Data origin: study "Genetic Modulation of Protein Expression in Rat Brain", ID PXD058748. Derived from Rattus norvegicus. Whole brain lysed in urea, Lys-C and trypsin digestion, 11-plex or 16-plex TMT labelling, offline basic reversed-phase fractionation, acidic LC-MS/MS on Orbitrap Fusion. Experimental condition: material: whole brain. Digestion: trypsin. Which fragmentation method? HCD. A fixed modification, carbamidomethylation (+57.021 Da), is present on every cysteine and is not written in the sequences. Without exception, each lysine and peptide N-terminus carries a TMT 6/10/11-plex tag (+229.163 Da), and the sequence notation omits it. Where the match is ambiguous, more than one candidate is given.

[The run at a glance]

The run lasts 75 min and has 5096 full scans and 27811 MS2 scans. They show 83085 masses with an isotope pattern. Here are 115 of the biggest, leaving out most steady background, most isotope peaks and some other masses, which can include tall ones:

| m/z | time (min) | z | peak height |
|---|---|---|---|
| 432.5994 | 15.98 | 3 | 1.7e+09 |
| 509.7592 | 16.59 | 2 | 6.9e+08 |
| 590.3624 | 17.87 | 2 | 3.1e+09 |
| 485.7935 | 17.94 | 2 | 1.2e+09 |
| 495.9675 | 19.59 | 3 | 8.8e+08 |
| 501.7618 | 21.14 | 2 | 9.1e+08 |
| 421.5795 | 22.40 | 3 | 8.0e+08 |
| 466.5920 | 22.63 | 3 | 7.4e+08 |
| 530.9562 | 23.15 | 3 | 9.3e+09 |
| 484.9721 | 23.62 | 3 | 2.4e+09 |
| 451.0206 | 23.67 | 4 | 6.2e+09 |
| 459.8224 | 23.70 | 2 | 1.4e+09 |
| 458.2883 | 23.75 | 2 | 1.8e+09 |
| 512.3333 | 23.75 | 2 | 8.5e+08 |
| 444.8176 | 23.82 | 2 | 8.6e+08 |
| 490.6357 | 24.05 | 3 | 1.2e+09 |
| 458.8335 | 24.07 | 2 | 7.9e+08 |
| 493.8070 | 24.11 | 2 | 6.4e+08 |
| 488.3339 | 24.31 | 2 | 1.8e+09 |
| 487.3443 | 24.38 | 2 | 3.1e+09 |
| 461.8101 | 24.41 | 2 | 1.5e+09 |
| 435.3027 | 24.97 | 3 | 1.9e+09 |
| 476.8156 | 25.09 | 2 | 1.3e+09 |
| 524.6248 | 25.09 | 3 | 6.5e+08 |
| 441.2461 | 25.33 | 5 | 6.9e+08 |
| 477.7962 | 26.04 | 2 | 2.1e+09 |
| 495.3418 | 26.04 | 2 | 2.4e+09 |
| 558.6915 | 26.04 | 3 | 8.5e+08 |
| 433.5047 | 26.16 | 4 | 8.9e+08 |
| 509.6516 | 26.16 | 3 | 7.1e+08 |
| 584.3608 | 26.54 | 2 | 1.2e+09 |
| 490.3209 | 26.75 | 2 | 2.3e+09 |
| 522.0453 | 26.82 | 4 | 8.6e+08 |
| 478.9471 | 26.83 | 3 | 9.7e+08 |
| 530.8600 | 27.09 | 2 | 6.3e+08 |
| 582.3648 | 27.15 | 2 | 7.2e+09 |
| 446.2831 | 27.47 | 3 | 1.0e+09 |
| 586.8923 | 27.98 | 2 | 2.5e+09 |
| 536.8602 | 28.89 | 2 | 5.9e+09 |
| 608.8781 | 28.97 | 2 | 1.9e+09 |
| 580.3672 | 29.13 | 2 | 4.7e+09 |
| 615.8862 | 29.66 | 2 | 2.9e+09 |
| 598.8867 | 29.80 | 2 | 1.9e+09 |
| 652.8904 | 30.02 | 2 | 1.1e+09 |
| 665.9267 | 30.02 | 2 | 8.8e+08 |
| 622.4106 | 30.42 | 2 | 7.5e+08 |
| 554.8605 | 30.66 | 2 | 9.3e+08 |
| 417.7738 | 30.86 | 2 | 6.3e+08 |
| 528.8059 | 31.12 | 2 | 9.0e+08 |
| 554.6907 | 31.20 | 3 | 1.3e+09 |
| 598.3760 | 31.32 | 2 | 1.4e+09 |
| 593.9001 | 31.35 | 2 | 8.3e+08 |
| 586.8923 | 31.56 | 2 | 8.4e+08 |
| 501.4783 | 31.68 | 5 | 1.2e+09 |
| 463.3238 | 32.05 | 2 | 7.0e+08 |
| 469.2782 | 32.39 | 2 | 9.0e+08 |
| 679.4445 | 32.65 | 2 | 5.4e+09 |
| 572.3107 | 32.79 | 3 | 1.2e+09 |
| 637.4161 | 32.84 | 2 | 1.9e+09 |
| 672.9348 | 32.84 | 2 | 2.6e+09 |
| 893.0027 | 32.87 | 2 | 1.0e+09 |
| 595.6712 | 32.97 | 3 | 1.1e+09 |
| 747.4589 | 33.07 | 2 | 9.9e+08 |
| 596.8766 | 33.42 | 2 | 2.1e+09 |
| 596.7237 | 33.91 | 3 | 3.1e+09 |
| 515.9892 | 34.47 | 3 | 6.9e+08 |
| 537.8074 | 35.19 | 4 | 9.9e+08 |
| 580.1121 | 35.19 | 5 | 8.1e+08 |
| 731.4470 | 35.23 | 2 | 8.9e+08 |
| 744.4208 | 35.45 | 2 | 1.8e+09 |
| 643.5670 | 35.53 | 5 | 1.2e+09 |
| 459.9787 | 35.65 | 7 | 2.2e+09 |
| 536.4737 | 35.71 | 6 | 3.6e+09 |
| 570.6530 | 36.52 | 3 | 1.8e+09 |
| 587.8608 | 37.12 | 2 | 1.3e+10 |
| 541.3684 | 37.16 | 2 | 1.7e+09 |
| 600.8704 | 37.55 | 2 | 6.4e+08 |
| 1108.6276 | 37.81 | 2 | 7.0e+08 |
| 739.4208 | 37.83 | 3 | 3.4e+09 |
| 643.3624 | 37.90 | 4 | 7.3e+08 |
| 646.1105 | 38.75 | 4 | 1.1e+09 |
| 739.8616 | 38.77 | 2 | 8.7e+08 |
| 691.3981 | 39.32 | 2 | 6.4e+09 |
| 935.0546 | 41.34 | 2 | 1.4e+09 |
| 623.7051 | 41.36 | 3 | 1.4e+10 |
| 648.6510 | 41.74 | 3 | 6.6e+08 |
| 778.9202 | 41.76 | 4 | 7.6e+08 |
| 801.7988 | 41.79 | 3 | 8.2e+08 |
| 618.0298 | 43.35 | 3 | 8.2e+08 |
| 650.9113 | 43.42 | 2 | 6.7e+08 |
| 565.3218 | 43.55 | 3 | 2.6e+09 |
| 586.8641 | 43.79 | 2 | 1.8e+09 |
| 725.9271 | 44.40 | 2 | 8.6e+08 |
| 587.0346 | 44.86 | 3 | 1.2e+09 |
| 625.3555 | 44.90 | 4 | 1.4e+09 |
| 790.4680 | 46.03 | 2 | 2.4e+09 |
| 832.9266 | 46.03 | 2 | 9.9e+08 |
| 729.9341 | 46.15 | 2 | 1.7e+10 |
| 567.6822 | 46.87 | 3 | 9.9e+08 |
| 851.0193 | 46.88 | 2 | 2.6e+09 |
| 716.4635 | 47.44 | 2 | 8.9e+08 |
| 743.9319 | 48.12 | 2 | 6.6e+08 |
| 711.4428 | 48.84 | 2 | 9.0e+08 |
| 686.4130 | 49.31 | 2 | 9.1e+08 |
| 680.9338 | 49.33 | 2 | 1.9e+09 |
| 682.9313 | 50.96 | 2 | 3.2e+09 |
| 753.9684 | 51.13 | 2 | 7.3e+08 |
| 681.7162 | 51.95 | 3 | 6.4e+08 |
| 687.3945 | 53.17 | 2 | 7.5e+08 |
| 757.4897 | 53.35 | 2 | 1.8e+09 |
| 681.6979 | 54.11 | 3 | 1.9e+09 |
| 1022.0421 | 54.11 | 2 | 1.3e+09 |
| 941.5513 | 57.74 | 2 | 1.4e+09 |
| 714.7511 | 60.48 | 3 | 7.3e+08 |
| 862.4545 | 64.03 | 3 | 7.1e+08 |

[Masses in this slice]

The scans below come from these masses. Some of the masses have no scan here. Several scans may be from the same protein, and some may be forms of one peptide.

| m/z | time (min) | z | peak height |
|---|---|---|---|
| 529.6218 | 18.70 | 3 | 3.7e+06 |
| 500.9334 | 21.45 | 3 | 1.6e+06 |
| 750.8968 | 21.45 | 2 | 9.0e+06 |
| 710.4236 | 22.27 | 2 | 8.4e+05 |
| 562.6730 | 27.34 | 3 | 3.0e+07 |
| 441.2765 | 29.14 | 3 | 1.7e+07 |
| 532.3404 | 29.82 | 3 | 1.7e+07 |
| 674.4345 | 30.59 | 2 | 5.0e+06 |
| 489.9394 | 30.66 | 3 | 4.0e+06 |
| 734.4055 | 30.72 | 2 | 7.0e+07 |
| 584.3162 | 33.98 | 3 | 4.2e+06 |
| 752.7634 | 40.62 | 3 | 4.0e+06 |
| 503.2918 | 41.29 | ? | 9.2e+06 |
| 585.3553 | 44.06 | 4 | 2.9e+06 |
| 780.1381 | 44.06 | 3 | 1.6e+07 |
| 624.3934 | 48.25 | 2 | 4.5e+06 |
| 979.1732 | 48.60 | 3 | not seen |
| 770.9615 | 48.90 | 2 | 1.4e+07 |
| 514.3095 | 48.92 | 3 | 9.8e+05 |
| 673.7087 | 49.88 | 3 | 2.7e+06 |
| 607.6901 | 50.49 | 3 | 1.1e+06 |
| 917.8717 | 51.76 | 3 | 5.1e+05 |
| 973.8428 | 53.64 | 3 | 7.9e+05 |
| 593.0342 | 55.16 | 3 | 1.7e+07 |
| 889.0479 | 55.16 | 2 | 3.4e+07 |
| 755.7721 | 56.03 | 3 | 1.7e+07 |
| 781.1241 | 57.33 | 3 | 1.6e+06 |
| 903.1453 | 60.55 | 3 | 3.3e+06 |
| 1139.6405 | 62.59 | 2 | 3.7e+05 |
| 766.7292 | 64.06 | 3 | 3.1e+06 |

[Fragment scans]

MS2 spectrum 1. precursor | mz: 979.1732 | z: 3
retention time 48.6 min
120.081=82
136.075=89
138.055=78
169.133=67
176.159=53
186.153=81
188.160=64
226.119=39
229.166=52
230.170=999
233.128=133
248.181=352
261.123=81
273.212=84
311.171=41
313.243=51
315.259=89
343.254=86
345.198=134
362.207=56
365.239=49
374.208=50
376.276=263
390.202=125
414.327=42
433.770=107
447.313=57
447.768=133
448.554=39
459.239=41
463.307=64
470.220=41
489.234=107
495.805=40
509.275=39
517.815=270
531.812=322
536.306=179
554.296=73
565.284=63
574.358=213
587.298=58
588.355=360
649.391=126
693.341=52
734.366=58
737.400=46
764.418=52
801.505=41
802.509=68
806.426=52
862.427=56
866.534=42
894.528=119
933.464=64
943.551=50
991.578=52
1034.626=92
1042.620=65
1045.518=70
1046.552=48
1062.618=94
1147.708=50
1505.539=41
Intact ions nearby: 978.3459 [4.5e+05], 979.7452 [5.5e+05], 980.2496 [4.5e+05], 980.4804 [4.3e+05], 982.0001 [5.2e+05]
Proposed sequence: CFKPALPYLDVDM[+15.9949]M[+15.9949]DICK
Confidence: 0.99
From: COP9 signalosome complex subunit 3 (Cops3, Q68FW9)
Fragment annotation:
120.081,immonium F
136.075,immonium Y
230.170,intact tag
362.207,a1
374.208,internal LPY
376.276,y1
390.202,b1
447.768,b3^2+
489.234,internal PYLD
509.275,a2
531.812,b5^2+
536.306,y2
588.355,b6^2+
649.391,y3
764.418,y4
866.534,a3
894.528,b3
991.578,b4
1034.626,a5
1062.618,b5

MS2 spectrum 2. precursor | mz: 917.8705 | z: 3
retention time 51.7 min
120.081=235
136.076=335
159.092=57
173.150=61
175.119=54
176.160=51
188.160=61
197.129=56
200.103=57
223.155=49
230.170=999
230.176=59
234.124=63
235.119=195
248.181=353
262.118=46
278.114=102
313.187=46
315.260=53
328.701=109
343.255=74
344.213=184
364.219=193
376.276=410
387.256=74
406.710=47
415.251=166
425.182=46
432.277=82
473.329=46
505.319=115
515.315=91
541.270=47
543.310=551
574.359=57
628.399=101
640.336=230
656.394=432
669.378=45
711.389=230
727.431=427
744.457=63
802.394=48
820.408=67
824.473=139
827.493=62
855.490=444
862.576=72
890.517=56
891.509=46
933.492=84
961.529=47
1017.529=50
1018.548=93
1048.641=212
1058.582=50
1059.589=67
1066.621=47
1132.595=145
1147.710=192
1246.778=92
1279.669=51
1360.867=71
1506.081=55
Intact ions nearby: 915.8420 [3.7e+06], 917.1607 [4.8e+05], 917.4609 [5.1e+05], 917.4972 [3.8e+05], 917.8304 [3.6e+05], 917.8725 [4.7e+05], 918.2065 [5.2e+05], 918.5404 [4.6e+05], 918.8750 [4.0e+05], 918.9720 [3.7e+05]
Proposed sequence: NAQLAQYNFILVVGEKEK
Confidence: 0.99
From: Threonine--tRNA ligase 1, cytoplasmic (Tars1, Q5XHY5)
Fragment annotation:
120.081,immonium F
136.076,immonium Y
200.103,internal AQ
230.170,intact tag
234.124,internal NF-CO
262.118,internal NF
278.114,internal YN
313.187,internal AQL
344.213,b1
376.276,y1
387.256,a2
415.251,b2
425.182,internal YNF
505.319,y2
515.315,a3
543.310,b3
574.359,y6^2+
628.399,a4
656.394,b4
727.431,b5
827.493,a6
855.490,b6
862.576,y3
1018.548,b7
1048.641,y5
1132.595,b8
1147.710,y6
1246.778,y7
1279.669,b9

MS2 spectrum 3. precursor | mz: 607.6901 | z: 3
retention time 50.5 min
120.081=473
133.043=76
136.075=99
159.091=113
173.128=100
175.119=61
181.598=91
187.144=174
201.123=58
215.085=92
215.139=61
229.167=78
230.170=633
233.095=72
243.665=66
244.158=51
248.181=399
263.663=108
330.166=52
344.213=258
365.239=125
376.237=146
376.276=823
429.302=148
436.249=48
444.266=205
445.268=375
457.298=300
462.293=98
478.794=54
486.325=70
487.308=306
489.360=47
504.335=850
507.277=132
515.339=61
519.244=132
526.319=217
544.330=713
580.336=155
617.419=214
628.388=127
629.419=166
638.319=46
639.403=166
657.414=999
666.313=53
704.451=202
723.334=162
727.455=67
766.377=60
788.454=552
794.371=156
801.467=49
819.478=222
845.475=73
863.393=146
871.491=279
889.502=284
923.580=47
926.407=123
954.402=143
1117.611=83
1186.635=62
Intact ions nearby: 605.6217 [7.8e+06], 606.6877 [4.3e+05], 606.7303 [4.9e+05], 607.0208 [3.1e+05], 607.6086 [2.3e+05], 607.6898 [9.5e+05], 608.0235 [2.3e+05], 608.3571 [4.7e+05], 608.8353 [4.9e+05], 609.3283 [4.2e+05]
Proposed sequence: NISLMTLDSLQK
Confidence: 0.99
From: Cytochrome P450 4F4 (Cyp4f4, P51869) (or a close relative)
Fragment annotation:
173.128,internal IS-CO
187.144,internal TL-CO
201.123,internal IS
215.085,internal MT-H2O
215.139,internal TL
230.170,intact tag
233.095,internal MT
244.158,y2-NH3^2+
330.166,internal TLD
344.213,b1
376.276,y1
429.302,a2
457.298,b2
486.325,y2-H2O
487.308,y2-NH3
504.335,y2
526.319,b3-H2O
544.330,b3
617.419,y3
629.419,a4
639.403,b4-H2O
657.414,b4
704.451,y4
788.454,b5
801.467,y5-H2O
819.478,y5
871.491,b6-H2O
889.502,b6
1117.611,b8
1186.635,b9-H2O

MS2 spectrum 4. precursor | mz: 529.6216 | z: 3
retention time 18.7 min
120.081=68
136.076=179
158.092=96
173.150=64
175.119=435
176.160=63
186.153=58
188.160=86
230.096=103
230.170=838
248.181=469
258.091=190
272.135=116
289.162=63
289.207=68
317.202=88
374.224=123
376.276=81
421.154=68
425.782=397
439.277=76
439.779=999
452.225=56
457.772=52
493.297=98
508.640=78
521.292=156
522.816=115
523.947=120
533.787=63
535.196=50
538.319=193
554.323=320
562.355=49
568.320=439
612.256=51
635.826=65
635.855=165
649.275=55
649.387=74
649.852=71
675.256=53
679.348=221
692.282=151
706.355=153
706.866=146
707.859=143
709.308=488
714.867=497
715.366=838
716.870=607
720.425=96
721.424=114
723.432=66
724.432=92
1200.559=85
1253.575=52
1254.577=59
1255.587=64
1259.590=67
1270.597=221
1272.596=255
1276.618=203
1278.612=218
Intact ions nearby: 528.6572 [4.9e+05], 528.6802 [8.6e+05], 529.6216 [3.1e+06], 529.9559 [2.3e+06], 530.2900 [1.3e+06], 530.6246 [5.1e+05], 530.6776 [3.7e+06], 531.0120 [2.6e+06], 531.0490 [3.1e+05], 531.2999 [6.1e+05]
Proposed sequence: SGFKPCYNR
Confidence: 0.99
From: LDL receptor related protein 1B (Lrp1b, F1M443)
Fragment annotation:
120.081,immonium F
136.076,immonium Y
158.092,y1-NH3
175.119,y1
230.170,intact tag
272.135,y2-NH3
289.162,y2
289.207,a1
317.202,b1
374.224,b2
421.154,internal PCY
439.779,b4^2+
452.225,y3
493.297,a3
521.292,b3
523.947,prec-NH3^3+
533.787,y6^2+
535.196,internal PCYN
562.355,internal GFK
568.320,b6^2+
612.256,y4
635.826,y8^2+
649.852,b7^2+
692.282,y5-NH3
706.866,b8^2+
709.308,y5

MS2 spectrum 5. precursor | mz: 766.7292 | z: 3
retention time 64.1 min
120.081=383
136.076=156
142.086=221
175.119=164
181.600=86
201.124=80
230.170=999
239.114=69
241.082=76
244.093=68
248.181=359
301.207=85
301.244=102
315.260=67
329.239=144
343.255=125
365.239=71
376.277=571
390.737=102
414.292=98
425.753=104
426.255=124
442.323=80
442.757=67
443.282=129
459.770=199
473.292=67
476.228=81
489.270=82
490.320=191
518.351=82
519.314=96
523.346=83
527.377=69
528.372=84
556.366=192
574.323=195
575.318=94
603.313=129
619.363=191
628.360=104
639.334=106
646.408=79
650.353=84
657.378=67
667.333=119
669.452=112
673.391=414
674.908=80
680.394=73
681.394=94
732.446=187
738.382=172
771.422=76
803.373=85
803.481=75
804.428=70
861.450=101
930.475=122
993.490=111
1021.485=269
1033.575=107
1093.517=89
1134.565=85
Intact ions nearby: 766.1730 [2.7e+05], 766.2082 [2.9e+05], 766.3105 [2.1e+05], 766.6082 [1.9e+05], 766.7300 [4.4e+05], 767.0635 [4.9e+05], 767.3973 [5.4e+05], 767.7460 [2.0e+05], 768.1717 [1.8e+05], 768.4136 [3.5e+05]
Proposed sequence: ICAVMGCIMTEALENK
Confidence: 0.99
From: Bridge-like lipid transfer protein family member 1 (Bltp1, F1LVK0)
Fragment annotation:
230.170,intact tag
315.260,a1
343.255,b1
376.277,y1
473.292,y2-NH3
490.320,y2
574.323,b3
619.363,y3
673.391,b4
732.446,y4
803.481,y5
804.428,b5
861.450,b6
993.490,a7
1021.485,b7
1033.575,y7
1134.565,b8

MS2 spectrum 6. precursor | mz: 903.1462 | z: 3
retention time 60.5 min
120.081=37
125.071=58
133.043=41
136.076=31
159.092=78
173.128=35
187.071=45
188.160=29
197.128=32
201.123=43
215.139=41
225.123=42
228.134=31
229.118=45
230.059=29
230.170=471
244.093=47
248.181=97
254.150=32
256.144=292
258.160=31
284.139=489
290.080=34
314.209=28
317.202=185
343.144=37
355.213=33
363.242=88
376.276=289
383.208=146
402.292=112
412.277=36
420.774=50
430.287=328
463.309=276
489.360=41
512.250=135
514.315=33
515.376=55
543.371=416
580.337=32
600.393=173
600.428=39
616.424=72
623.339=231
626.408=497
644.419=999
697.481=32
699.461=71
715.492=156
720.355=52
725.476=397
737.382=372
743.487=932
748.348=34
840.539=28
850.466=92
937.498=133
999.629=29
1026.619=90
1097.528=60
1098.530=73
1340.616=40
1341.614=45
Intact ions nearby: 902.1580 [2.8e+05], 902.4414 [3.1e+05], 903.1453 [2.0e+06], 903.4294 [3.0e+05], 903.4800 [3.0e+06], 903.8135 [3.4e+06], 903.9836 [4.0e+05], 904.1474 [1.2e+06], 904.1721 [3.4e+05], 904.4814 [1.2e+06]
Proposed sequence: SILTVPWVELGGECSINCSK
Confidence: 0.99
From: Oxysterol-binding protein (Osbpl9, A0A8I6ANM6)
Fragment annotation:
133.043,immonium C(cam)
159.092,immonium W
173.128,internal TV-CO
187.071,internal GE
197.128,internal VP
201.123,internal TV
215.139,internal LT
228.134,internal IN
229.118,internal VE
230.170,intact tag
244.093,internal GGE
256.144,internal PW-CO
284.139,internal PW
290.080,internal EC
314.209,internal LTV
317.202,b1
376.276,y1
383.208,internal VPW
402.292,a2
412.277,b2-H2O
430.287,b2
463.309,y2
512.250,internal PWVE
515.376,a3
543.371,b3
616.424,a4
623.339,y3
626.408,b4-H2O
644.419,b4
715.492,a5
720.355,y4-NH3
725.476,b5-H2O
737.382,y4
743.487,b5
840.539,b6
850.466,y5
937.498,y6
1026.619,b7
1097.528,y7
1098.530,y7 M+1
1340.616,y10
1341.614,y10 M+1

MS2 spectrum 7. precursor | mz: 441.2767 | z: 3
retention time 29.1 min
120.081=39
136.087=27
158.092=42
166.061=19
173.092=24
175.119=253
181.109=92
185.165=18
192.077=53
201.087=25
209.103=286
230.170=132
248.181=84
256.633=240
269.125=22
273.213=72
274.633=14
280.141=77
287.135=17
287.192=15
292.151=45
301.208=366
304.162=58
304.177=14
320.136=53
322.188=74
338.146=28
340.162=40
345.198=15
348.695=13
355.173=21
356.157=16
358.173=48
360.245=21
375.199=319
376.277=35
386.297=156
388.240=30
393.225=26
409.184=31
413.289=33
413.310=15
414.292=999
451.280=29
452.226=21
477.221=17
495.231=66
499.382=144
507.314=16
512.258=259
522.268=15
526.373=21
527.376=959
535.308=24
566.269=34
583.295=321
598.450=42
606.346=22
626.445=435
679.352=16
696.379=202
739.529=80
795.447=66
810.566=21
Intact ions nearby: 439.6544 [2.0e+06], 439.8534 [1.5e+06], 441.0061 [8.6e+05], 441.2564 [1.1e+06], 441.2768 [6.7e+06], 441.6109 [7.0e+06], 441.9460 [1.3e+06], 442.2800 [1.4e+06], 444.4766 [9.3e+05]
Proposed sequence: ALIVLAHAER
Confidence: 0.99
From: NAD(P)H dehydrogenase [quinone] 1 (Nqo1, P05982)
Fragment annotation:
158.092,y1-NH3
173.092,internal AE-CO
175.119,y1
181.109,internal AH-CO
201.087,internal AE
209.103,internal AH
230.170,intact tag
256.633,y4^2+
273.213,a1
280.141,internal AHA
287.135,y2-NH3
292.151,y5^2+
301.208,b1
304.162,y2
320.136,internal HAE-H2O
322.188,internal LAH
338.146,internal HAE
348.695,y6^2+
358.173,y3-NH3
375.199,y3
386.297,a2
393.225,internal LAHA
409.184,internal AHAE
414.292,b2
495.231,y4-NH3
499.382,a3
512.258,y4
527.376,b3
566.269,y5-NH3
583.295,y5
598.450,a4
626.445,b4
679.352,y6-NH3
696.379,y6
739.529,b5
795.447,y7
810.566,b6

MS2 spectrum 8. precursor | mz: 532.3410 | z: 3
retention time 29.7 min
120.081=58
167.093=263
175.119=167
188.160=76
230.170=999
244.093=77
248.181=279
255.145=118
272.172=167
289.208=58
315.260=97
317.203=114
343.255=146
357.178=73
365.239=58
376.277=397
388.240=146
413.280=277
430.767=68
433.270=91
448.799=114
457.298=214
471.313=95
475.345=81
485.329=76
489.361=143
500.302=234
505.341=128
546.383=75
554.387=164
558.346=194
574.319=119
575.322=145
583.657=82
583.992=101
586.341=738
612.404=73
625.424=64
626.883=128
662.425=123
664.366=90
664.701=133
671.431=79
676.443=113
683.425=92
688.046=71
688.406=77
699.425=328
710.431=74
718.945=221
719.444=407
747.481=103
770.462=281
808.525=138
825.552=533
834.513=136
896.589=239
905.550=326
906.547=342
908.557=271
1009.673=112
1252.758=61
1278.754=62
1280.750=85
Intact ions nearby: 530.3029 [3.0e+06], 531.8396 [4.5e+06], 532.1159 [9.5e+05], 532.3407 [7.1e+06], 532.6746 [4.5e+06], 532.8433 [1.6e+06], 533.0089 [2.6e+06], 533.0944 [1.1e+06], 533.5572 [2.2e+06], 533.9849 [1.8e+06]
Proposed sequence: LNELAPVKPR
Confidence: 0.99
From: High affinity choline transporter 1 (Slc5a7, Q9JMD7)
Fragment annotation:
175.119,y1
230.170,intact tag
255.145,y2-NH3
272.172,y2
315.260,a1
343.255,b1
357.178,internal NEL
413.280,y5^2+
448.799,y6^2+
457.298,b2
505.341,y7^2+
554.387,internal PVK
558.346,a3
586.341,b3
612.404,y3-NH3
625.424,internal APVK
626.883,y9^2+
662.425,b8^2+
671.431,a4
699.425,b4
770.462,b5
808.525,y5-NH3
825.552,y5
896.589,y6
1009.673,y7
1252.758,y9

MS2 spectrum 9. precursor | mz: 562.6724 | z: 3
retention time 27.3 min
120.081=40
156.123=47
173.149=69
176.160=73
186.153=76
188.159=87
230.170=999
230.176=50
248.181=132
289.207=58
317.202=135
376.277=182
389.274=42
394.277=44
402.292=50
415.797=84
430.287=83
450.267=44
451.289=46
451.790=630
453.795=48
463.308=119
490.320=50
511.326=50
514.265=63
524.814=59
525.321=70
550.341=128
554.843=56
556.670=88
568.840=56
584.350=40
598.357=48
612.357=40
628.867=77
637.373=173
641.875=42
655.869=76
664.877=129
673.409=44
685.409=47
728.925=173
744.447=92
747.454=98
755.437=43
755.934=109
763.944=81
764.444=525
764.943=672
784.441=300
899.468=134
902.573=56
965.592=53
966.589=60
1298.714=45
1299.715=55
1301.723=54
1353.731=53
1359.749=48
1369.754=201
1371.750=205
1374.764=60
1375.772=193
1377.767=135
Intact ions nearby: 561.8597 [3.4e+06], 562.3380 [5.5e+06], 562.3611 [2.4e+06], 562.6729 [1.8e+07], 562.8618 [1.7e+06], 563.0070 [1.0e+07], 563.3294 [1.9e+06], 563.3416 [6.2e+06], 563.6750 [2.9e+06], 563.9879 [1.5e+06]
Proposed sequence: SLKDFSSSK
Confidence: 0.99
From: Syntaxin-binding protein 1 (Stxbp1, P61765)
Fragment annotation:
120.081,immonium F
230.170,intact tag
289.207,a1
317.202,b1
376.277,y1
394.277,b3^2+
402.292,a2
430.287,b2
451.790,b4^2+
463.308,y2
525.321,b5^2+
550.341,y3
556.670,prec-H2O^3+
568.840,b6^2+
612.357,b7^2+
628.867,y7^2+
637.373,y4
655.869,b8^2+
685.409,y8^2+
784.441,y5
899.468,y6
902.573,b4

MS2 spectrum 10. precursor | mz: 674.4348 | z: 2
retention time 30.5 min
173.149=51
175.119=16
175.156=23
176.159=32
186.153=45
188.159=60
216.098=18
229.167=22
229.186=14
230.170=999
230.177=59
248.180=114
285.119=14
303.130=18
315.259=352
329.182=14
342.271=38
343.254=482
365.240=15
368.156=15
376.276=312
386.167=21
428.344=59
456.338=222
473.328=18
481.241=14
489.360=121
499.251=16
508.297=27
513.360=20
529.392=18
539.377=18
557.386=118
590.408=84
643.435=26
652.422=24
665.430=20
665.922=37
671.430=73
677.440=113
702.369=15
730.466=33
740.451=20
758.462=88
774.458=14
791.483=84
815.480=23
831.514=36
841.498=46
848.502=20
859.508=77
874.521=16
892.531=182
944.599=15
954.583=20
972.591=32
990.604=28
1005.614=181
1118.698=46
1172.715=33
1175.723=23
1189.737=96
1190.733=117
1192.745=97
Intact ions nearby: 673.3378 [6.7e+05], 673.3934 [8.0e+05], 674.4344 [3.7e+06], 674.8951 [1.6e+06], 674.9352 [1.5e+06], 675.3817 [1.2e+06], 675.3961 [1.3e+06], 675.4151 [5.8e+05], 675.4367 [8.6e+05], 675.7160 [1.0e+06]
Proposed sequence: IITNSTLK
Confidence: 0.99
From: a variant or close relative of Neurofibromin (Nf1, P97526)
Fragment annotation:
216.098,internal TN
230.170,intact tag
285.119,internal TNS-H2O
303.130,internal TNS
315.259,a1
329.182,internal ITN
343.254,b1
376.276,y1
428.344,a2
456.338,b2
489.360,y2
529.392,a3
539.377,b3-H2O
557.386,b3
590.408,y3
643.435,a4
665.430,prec-H2O^2+
665.922,prec-NH3^2+
671.430,b4
677.440,y4
730.466,a5
740.451,b5-H2O
758.462,b5
774.458,y5-NH3
791.483,y5
831.514,a6
841.498,b6-H2O
859.508,b6
874.521,y6-H2O
892.531,y6
944.599,a7
954.583,b7-H2O
972.591,b7
1005.614,y7

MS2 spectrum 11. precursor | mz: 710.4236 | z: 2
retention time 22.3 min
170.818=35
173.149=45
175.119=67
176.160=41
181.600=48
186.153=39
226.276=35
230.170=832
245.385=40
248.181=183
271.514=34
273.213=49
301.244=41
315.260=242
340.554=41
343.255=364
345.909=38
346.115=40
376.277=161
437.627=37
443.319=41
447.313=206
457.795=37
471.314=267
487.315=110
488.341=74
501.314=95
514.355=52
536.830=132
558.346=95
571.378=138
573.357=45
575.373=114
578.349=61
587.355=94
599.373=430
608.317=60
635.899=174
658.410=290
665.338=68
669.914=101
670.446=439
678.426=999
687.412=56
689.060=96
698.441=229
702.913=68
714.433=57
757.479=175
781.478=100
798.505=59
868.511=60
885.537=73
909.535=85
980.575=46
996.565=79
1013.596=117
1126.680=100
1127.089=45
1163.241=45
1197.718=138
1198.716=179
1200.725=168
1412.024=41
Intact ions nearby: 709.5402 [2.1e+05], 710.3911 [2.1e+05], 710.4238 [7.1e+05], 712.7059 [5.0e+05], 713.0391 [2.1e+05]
Proposed sequence: LQQVM[+15.9949]QAK
Confidence: 0.90
From: Protein polybromo-1 (rCG_42310, A6KG07)
Fragment annotation:
230.170,intact tag
315.260,a1
343.255,b1
376.277,y1
443.319,a2
447.313,y2
471.314,b2
558.346,y3-NH3
571.378,a3
575.373,y3
599.373,b3
658.410,y4-CH4SO
670.446,a4
678.426,prec-CH4SO^2+
698.441,b4
757.479,y5-CH4SO
781.478,b5-CH4SO
885.537,y6-CH4SO
909.535,b6-CH4SO
980.575,b7-CH4SO
1013.596,y7-CH4SO

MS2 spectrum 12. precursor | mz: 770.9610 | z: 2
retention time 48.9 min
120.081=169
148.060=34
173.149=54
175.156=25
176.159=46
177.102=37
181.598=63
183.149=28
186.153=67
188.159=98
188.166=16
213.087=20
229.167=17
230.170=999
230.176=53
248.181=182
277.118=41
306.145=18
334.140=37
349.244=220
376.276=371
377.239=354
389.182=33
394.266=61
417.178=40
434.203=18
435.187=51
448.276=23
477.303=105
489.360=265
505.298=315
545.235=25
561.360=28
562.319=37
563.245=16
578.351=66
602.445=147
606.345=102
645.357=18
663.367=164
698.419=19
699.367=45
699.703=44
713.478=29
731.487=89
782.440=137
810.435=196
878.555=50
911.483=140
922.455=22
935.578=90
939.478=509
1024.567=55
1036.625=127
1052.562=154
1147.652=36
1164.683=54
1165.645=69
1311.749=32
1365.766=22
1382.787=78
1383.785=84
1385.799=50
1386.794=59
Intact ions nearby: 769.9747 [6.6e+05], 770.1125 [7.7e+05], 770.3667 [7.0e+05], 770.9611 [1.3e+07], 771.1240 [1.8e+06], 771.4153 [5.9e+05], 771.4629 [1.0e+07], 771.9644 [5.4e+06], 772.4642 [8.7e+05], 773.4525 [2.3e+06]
Proposed sequence: FQTGFEILK
Confidence: 0.99
From: Zinc finger ZZ-type and EF-hand domain containing 1 (Zzef1, D3ZG78)
Fragment annotation:
120.081,immonium F
230.170,intact tag
277.118,internal FE
306.145,internal TGF
334.140,internal GFE
349.244,a1
376.276,y1
377.239,b1
434.203,internal QTGF
435.187,internal TGFE
477.303,a2
489.360,y2
505.298,b2
578.351,a3
602.445,y3
606.345,b3
645.357,b4-H2O
663.367,b4
713.478,y4-H2O
731.487,y4
782.440,a5
810.435,b5
878.555,y5
911.483,a6
922.455,b6-NH3
935.578,y6
939.478,b6
1024.567,a7
1036.625,y7
1052.562,b7
1164.683,y8
1165.645,b8

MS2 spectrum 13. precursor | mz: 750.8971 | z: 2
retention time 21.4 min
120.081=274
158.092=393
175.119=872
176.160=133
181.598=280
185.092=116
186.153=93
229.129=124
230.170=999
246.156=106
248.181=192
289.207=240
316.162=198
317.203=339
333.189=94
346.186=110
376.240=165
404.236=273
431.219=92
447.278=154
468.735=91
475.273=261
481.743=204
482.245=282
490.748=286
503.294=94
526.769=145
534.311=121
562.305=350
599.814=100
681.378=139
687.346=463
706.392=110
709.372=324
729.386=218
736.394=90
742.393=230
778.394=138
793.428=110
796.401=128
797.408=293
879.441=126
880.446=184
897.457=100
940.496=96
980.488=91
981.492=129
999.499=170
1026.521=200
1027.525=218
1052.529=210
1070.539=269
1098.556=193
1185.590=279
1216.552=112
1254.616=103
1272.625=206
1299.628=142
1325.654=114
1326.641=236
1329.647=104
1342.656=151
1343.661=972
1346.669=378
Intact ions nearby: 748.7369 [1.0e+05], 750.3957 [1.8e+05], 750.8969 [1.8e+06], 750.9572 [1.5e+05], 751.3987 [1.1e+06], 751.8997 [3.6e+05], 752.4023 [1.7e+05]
Proposed sequence: SSASFSTTAVSAR
Confidence: 0.99
From: Syntaxin-binding protein 1 (Stxbp1, P61765)
Fragment annotation:
120.081,immonium F
158.092,y1-NH3
175.119,y1
229.129,y2-NH3
230.170,intact tag
246.156,y2
289.207,a1
316.162,y3-NH3
317.203,b1
333.189,y3
376.240,a2
404.236,b2
447.278,a3
475.273,b3
503.294,y5
534.311,a4
562.305,b4
681.378,a5
709.372,b5
778.394,b6-H2O
796.401,b6
879.441,b7-H2O
897.457,b7
980.488,b8-H2O
1026.521,y10
1027.525,y10 M+1

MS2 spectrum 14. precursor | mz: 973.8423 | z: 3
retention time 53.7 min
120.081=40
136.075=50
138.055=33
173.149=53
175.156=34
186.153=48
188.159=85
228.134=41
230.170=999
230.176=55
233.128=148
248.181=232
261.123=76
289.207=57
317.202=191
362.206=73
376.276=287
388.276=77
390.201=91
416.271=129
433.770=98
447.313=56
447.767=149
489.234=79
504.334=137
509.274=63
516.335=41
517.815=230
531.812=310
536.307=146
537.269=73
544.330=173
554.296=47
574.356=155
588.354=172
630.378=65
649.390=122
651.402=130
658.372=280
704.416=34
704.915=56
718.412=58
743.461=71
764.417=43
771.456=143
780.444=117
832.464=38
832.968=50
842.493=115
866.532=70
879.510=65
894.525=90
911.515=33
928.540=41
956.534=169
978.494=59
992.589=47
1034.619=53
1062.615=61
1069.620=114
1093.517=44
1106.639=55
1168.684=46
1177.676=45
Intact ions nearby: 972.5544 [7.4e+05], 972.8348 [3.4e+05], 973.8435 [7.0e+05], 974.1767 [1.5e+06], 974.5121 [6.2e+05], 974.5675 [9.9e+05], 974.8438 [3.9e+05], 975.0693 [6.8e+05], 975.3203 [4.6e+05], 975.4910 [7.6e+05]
Against scan 1, the neutral mass is about 15.99 Da lighter. The peaks in common include that scan's b3^2+, b5, b5^2+, b6^2+, y1, y2, y3 and y4.
Proposed sequence: CFKPALPYLDVDM[+15.9949]MDICK
Confidence: 0.55
Next best: CFKPALPYLDVDMM[+15.9949]DICK, probability 0.45
The peaks do not settle the modification site.
From: COP9 signalosome complex subunit 3 (Cops3, Q68FW9)
Fragment annotation under the best match:
120.081,immonium F
136.075,immonium Y
230.170,intact tag
362.206,a1
376.276,y1
390.201,b1
447.767,b3^2+
489.234,internal PYLD
509.274,a2
531.812,b5^2+
536.307,y2
537.269,b2
588.354,b6^2+
649.390,y3
718.412,b8^2+
764.417,y4
832.464,b10^2+
832.968,b10^2+ M+1
866.532,a3
894.525,b3
978.494,y6-CH4SO
1034.619,a5
1062.615,b5
1093.517,y7-CH4SO

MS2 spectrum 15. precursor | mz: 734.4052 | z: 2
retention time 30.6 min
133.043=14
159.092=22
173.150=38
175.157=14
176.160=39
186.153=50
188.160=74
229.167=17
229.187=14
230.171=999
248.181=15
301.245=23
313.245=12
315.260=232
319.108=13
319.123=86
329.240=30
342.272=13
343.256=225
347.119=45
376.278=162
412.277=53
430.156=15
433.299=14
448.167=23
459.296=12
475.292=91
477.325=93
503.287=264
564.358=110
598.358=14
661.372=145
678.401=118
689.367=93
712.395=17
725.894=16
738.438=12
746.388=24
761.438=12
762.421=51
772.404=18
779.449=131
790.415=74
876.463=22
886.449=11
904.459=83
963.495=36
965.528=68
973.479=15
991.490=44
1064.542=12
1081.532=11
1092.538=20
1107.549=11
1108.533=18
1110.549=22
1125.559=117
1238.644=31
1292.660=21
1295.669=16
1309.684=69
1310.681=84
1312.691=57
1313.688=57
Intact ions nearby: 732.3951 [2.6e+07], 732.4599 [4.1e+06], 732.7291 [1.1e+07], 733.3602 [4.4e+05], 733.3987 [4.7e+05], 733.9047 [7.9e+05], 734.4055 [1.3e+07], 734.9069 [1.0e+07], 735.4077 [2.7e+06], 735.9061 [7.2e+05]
Proposed sequence: ICWTNSTK
Confidence: 0.99
From: Amine oxidase [flavin-containing] B (Maob, P19643)
Fragment annotation:
133.043,immonium C(cam)
159.092,immonium W
230.171,intact tag
315.260,a1
319.123,internal CW-CO
343.256,b1
347.119,internal CW
376.278,y1
430.156,internal CWT-H2O
448.167,internal CWT
475.292,a2
477.325,y2
503.287,b2
564.358,y3
661.372,a3
678.401,y4
689.367,b3
725.894,prec-NH3^2+
761.438,y5-H2O
762.421,y5-NH3
772.404,b4-H2O
779.449,y5
790.415,b4
876.463,a5
886.449,b5-H2O
904.459,b5
963.495,a6
965.528,y6
973.479,b6-H2O
991.490,b6
1064.542,a7
1092.538,b7
1107.549,y7-H2O
1108.533,y7-NH3
1125.559,y7

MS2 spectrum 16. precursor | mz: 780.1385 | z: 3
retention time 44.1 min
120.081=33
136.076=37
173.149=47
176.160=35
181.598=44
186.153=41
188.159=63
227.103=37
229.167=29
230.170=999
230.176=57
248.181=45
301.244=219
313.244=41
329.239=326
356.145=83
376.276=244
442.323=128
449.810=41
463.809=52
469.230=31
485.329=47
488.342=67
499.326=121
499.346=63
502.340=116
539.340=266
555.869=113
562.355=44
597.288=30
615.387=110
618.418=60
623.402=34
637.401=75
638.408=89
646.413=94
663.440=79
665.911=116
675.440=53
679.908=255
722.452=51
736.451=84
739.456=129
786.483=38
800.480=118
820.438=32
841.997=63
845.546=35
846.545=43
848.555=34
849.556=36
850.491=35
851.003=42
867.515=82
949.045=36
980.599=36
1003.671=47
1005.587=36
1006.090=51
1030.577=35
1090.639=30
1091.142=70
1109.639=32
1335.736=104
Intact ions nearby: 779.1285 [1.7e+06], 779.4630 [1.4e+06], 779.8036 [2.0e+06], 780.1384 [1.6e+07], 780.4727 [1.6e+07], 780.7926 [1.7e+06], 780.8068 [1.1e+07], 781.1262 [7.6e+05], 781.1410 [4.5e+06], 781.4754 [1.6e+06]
Proposed sequence: VIGFKPEEIQTVYK
Confidence: 0.99
From: Unconventional myosin-Id (Myo1d, Q63357)
Fragment annotation:
120.081,immonium F
136.076,immonium Y
227.103,internal PE
230.170,intact tag
301.244,a1
329.239,b1
356.145,internal PEE
376.276,y1
442.323,b2
469.230,internal PEEI
499.346,b3
502.340,b5^2+
539.340,y2
562.355,internal GFK
597.288,internal PEEIQ
615.387,b7^2+
618.418,a4
638.408,y3
646.413,b4
675.440,internal IGFK
679.908,b8^2+
736.451,b9^2+
739.456,y4
800.480,b10^2+
841.997,b11-H2O^2+
850.491,y5-NH3
851.003,b11^2+
867.515,y5
949.045,y12^2+
980.599,y6
1003.671,b5
1005.587,y13^2+
1006.090,y13^2+ M+1
1109.639,y7
1335.736,y9

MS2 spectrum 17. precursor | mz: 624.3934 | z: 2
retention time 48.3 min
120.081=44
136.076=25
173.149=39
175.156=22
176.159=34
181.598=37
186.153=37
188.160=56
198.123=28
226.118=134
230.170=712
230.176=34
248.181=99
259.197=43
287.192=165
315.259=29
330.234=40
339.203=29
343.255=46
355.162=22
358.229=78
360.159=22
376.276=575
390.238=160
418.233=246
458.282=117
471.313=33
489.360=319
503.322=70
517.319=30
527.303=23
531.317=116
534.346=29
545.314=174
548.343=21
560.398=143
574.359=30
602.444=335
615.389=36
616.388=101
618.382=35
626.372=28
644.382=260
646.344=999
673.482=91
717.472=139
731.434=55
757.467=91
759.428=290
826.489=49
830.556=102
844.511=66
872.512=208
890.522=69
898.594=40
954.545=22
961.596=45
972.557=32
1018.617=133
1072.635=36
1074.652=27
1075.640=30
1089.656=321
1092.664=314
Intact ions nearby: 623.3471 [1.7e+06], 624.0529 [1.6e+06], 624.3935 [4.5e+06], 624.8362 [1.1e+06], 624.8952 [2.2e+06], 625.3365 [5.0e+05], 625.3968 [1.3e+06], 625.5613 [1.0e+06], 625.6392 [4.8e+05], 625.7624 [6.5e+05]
Proposed sequence: GMLDLLK
Confidence: 0.90
From: MAP kinase-activating death domain protein (Madd, O08873)
Fragment annotation:
230.170,intact tag
259.197,a1
287.192,b1
360.159,internal MLD
376.276,y1
390.238,a2
418.233,b2
489.360,y2
503.322,a3
531.317,b3
602.444,y3
615.389,prec-H2O^2+
646.344,b4
717.472,y4
731.434,a5
759.428,b5
830.556,y5
844.511,a6
872.512,b6
961.596,y6

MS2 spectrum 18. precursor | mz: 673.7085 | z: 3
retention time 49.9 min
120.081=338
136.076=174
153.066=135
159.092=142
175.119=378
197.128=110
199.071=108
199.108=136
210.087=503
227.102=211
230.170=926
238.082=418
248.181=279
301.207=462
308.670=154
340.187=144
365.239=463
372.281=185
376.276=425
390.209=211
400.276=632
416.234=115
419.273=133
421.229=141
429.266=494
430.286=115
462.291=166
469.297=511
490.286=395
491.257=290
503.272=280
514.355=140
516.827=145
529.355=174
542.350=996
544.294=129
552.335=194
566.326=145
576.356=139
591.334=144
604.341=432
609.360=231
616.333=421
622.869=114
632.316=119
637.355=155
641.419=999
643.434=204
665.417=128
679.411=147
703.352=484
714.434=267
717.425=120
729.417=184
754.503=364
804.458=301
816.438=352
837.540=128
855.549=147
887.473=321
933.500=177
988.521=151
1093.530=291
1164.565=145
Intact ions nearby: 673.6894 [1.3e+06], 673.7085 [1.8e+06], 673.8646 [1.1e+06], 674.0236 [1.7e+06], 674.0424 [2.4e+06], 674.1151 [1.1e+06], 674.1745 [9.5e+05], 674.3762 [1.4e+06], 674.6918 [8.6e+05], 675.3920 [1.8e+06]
Proposed sequence: AQLVLTACESLLTSQR
Confidence: 0.99
From: Inverted formin 2 (Inf2, A0ABK0LVR6)
Fragment annotation:
175.119,y1
230.170,intact tag
301.207,b1
390.209,y3
429.266,b2
491.257,y4
514.355,a3
542.350,b3
604.341,y5
641.419,b4
717.425,y6
754.503,b5
804.458,y7
837.540,b6-H2O
855.549,b6
933.500,y8
1093.530,y9
1164.565,y10

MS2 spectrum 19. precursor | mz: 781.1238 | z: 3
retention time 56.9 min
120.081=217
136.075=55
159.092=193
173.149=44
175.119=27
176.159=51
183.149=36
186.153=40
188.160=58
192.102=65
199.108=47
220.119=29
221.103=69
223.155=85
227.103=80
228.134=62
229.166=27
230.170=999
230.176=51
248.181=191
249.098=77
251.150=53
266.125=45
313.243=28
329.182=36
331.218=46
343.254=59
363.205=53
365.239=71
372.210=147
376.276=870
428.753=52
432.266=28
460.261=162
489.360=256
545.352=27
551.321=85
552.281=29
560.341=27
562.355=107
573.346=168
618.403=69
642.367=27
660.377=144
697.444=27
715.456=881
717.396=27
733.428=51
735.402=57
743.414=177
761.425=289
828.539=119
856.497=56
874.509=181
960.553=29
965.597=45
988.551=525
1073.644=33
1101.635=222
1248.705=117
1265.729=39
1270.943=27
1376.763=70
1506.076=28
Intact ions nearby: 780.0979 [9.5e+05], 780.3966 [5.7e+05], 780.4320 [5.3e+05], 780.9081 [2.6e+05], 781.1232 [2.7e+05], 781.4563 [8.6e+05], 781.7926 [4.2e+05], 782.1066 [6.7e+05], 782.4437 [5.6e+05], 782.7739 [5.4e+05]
Proposed sequence: TEISTLNLFQHLPELK
Confidence: 0.99
From: Neurobeachin-like 1 (Nbeal1, A0A8I6AQT8)
Fragment annotation:
120.081,immonium F
199.108,internal PE-CO
223.155,internal HL-CO
227.103,internal PE
228.134,internal LN
230.170,intact tag
251.150,internal HL
266.125,internal QH
329.182,internal TLN
331.218,b1
376.276,y1
432.266,a2
460.261,b2
489.360,y2
545.352,a3
573.346,b3
618.403,y3
642.367,b4-H2O
660.377,b4
697.444,y4-H2O
715.456,y4
733.428,a5
743.414,b5-H2O
761.425,b5
828.539,y5
856.497,b6-H2O
874.509,b6
960.553,a7
965.597,y6
988.551,b7
1073.644,a8
1101.635,b8
1248.705,b9
1376.763,b10

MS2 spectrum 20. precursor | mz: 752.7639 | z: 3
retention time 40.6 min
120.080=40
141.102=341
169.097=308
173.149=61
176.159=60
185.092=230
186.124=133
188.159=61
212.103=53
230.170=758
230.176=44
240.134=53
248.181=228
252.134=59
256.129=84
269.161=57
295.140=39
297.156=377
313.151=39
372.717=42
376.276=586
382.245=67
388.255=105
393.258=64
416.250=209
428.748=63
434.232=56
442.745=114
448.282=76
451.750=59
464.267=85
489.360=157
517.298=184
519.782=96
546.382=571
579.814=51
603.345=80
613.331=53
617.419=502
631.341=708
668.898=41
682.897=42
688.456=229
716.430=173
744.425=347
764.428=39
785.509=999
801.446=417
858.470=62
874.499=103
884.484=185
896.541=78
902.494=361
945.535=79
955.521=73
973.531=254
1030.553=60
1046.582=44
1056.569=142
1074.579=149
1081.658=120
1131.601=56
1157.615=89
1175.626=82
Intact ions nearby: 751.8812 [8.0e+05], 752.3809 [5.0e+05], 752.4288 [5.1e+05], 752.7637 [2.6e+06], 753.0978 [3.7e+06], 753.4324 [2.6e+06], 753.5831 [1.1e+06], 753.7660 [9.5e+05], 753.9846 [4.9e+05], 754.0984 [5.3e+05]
Proposed sequence: WTNLGTATTPAQPAAGLK
Confidence: 0.99
From: Amyloid beta A4 precursor protein-binding family B member 1-interacting protein (Apbb1ip, A0ABK0L790)
Fragment annotation:
141.102,internal PA-CO
169.097,internal PA
230.170,intact tag
240.134,internal PAA
297.156,internal PAQ
376.276,y1
388.255,a1
393.258,y6^2+
416.250,b1
489.360,y2
517.298,b2
546.382,y3
603.345,a3
613.331,b3-H2O
617.419,y4
631.341,b3
668.898,y12-H2O^2+
688.456,y5
716.430,a4
744.425,b4
785.509,y6
801.446,b5
874.499,a6
884.484,b6-H2O
896.541,y7-NH3
902.494,b6
945.535,a7
955.521,b7-H2O
973.531,b7
1046.582,a8
1056.569,b8-H2O
1074.579,b8
1081.658,y9
1157.615,b9-H2O
1175.626,b9

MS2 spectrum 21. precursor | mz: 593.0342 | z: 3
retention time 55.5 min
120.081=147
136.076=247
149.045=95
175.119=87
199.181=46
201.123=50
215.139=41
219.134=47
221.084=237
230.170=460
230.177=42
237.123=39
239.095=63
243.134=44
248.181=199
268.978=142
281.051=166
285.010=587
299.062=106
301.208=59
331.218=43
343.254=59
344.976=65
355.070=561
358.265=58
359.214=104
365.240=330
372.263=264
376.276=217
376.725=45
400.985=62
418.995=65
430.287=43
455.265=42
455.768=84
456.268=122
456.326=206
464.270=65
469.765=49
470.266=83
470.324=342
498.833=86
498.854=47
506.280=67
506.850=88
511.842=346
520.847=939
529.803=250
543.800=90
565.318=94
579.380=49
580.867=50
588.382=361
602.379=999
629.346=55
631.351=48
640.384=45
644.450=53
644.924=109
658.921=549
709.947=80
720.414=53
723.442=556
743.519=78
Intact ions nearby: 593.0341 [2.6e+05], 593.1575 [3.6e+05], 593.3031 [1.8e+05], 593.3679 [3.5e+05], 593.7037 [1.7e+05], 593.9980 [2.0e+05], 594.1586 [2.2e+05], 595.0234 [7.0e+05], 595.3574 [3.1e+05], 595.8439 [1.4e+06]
Proposed sequence: GKVPVTYLELLS
Confidence: 0.99
From: Endophilin-B2 (Sh3glb2, Q5PPJ9)
Fragment annotation:
136.076,immonium Y
201.123,y2-H2O
215.139,internal LE-CO
219.134,y2
230.170,intact tag
243.134,internal LE
372.263,b3^2+
470.324,b5^2+
511.842,b6-H2O^2+
520.847,b6^2+
602.379,b7^2+
644.450,b2
658.921,b8^2+
723.442,b9^2+
743.519,b3

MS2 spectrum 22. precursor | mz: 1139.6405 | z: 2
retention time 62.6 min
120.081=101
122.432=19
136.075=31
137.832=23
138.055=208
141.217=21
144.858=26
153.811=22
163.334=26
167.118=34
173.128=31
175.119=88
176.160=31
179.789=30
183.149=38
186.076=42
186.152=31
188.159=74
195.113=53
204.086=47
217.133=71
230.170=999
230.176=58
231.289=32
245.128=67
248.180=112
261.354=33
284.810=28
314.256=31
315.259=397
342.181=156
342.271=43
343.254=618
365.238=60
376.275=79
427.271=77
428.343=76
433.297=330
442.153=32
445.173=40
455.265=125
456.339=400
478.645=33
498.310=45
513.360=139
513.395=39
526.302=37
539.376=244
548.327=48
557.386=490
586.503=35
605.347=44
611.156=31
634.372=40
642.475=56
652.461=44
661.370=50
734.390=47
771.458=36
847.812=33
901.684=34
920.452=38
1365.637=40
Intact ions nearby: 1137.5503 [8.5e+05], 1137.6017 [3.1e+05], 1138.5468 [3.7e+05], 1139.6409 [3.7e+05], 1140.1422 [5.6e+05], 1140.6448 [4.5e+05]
Proposed sequence: IITIPPFLAYGEEGDGK
Confidence: 0.99
From: Peptidyl-prolyl cis-trans isomerase FKBP9 (Fkbp9, Q66H94)
Fragment annotation:
120.081,immonium F
136.075,immonium Y
167.118,internal PP-CO
195.113,internal PP
217.133,internal PF-CO
230.170,intact tag
245.128,internal PF
315.259,a1
342.181,internal PPF
343.254,b1
376.275,y1
428.343,a2
433.297,y2
455.265,internal IPPF
456.339,b2
526.302,internal PPFLA
539.376,b3-H2O
548.327,y3
557.386,b3
605.347,y4
652.461,b4-H2O
734.390,y5
920.452,y7

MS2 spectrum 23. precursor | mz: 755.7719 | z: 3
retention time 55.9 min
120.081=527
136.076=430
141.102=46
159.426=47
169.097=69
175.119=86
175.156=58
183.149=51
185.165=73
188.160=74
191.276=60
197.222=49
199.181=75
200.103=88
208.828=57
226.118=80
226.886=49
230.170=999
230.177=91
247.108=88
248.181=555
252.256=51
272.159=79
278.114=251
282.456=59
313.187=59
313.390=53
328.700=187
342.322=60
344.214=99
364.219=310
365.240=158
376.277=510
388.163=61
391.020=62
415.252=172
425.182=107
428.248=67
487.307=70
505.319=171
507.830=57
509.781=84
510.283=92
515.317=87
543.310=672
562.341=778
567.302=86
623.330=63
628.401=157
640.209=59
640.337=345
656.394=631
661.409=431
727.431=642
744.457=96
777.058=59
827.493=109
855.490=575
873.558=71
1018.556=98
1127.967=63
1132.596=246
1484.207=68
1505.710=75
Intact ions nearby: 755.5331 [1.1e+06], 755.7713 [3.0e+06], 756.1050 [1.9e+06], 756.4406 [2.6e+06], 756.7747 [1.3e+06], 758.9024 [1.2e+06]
Compared with scan 2, the neutral mass is about 486.30 Da lighter. Recurring here: that scan's b3, b4, b5, b6, b7, b8, y1 and y2. Shifted by that mass: scan 2's y5 to 562.341 (y3 here), y6 to 661.409 (y4 here).
Proposed sequence: NAQLAQYNFILVVGEK
Confidence: 0.99
From: Threonine--tRNA ligase 1, cytoplasmic (Tars1, Q5XHY5)
Fragment annotation:
120.081,immonium F
136.076,immonium Y
200.103,internal AQ
230.170,intact tag
278.114,internal YN
313.187,internal AQL
344.214,b1
376.277,y1
415.252,b2
425.182,internal YNF
487.307,y2-H2O
505.319,y2
515.317,a3
543.310,b3
562.341,y3
628.401,a4
656.394,b4
661.409,y4
727.431,b5
827.493,a6
855.490,b6
873.558,y6
1018.556,b7
1132.596,b8

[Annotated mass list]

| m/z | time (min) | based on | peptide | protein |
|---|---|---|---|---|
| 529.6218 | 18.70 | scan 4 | SGFKPCYNR | Lrp1b |
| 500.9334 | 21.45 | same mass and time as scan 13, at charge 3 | SSASFSTTAVSAR | Stxbp1 |
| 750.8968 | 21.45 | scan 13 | SSASFSTTAVSAR | Stxbp1 |
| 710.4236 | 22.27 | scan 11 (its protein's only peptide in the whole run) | LQQVM[+15.9949]QAK | Protein polybromo-1 (A6KG07) (rests on one peptide) |
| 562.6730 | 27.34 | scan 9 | SLKDFSSSK | Stxbp1 |
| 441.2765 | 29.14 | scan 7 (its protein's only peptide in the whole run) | ALIVLAHAER | Nqo1 (rests on one peptide) |
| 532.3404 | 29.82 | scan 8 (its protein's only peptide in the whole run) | LNELAPVKPR | Slc5a7 (rests on one peptide) |
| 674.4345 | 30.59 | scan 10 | IITNSTLK | a variant or close relative of Nf1 |
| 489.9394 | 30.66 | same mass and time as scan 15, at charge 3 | ICWTNSTK | Maob |
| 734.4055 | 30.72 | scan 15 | ICWTNSTK | Maob |
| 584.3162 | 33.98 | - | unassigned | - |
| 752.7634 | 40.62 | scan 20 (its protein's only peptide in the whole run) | WTNLGTATTPAQPAAGLK | Apbb1ip (rests on one peptide) |
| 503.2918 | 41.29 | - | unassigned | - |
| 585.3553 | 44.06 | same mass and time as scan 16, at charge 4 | VIGFKPEEIQTVYK | Myo1d |
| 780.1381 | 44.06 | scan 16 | VIGFKPEEIQTVYK | Myo1d |
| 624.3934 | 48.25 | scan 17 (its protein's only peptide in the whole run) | GMLDLLK | Madd (rests on one peptide) |
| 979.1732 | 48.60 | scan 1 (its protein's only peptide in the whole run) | CFKPALPYLDVDM[+15.9949]M[+15.9949]DICK | Cops3 (rests on one peptide) |
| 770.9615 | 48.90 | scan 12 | FQTGFEILK | Zzef1 |
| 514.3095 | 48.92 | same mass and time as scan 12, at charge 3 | FQTGFEILK | Zzef1 |
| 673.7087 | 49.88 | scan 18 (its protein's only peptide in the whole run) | AQLVLTACESLLTSQR | Inf2 (rests on one peptide) |
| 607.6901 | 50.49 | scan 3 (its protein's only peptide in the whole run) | NISLMTLDSLQK | Cyp4f4 (or a close relative) (rests on one peptide) |
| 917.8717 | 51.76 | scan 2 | NAQLAQYNFILVVGEKEK | Tars1 |
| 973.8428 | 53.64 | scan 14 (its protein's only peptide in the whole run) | CFKPALPYLDVDM[+15.9949]MDICK (site uncertain) | Cops3 (rests on one peptide) |
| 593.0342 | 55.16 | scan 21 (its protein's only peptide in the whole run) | GKVPVTYLELLS | Sh3glb2 (rests on one peptide) |
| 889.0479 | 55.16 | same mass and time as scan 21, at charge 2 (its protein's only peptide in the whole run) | GKVPVTYLELLS | Sh3glb2 (rests on one peptide) |
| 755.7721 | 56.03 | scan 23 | NAQLAQYNFILVVGEK | Tars1 |
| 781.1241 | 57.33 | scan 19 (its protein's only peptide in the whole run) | TEISTLNLFQHLPELK | Nbeal1 (rests on one peptide) |
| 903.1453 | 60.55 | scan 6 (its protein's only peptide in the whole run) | SILTVPWVELGGECSINCSK | Osbpl9 (rests on one peptide) |
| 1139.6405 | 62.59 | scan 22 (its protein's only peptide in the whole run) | IITIPPFLAYGEEGDGK | Fkbp9 (rests on one peptide) |
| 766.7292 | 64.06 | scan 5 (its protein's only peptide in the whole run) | ICAVMGCIMTEALENK | Bltp1 (rests on one peptide) |

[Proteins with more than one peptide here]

- Scans 2 and 23: 2 peptides of Threonine--tRNA ligase 1, cytoplasmic (Tars1, Q5XHY5). These scans cover residues 636-653 of its 695 residues.
- Scans 9 and 13: 2 peptides of Syntaxin-binding protein 1 (Stxbp1, P61765). These scans cover residues 306-314 and 506-518 of its 594 residues.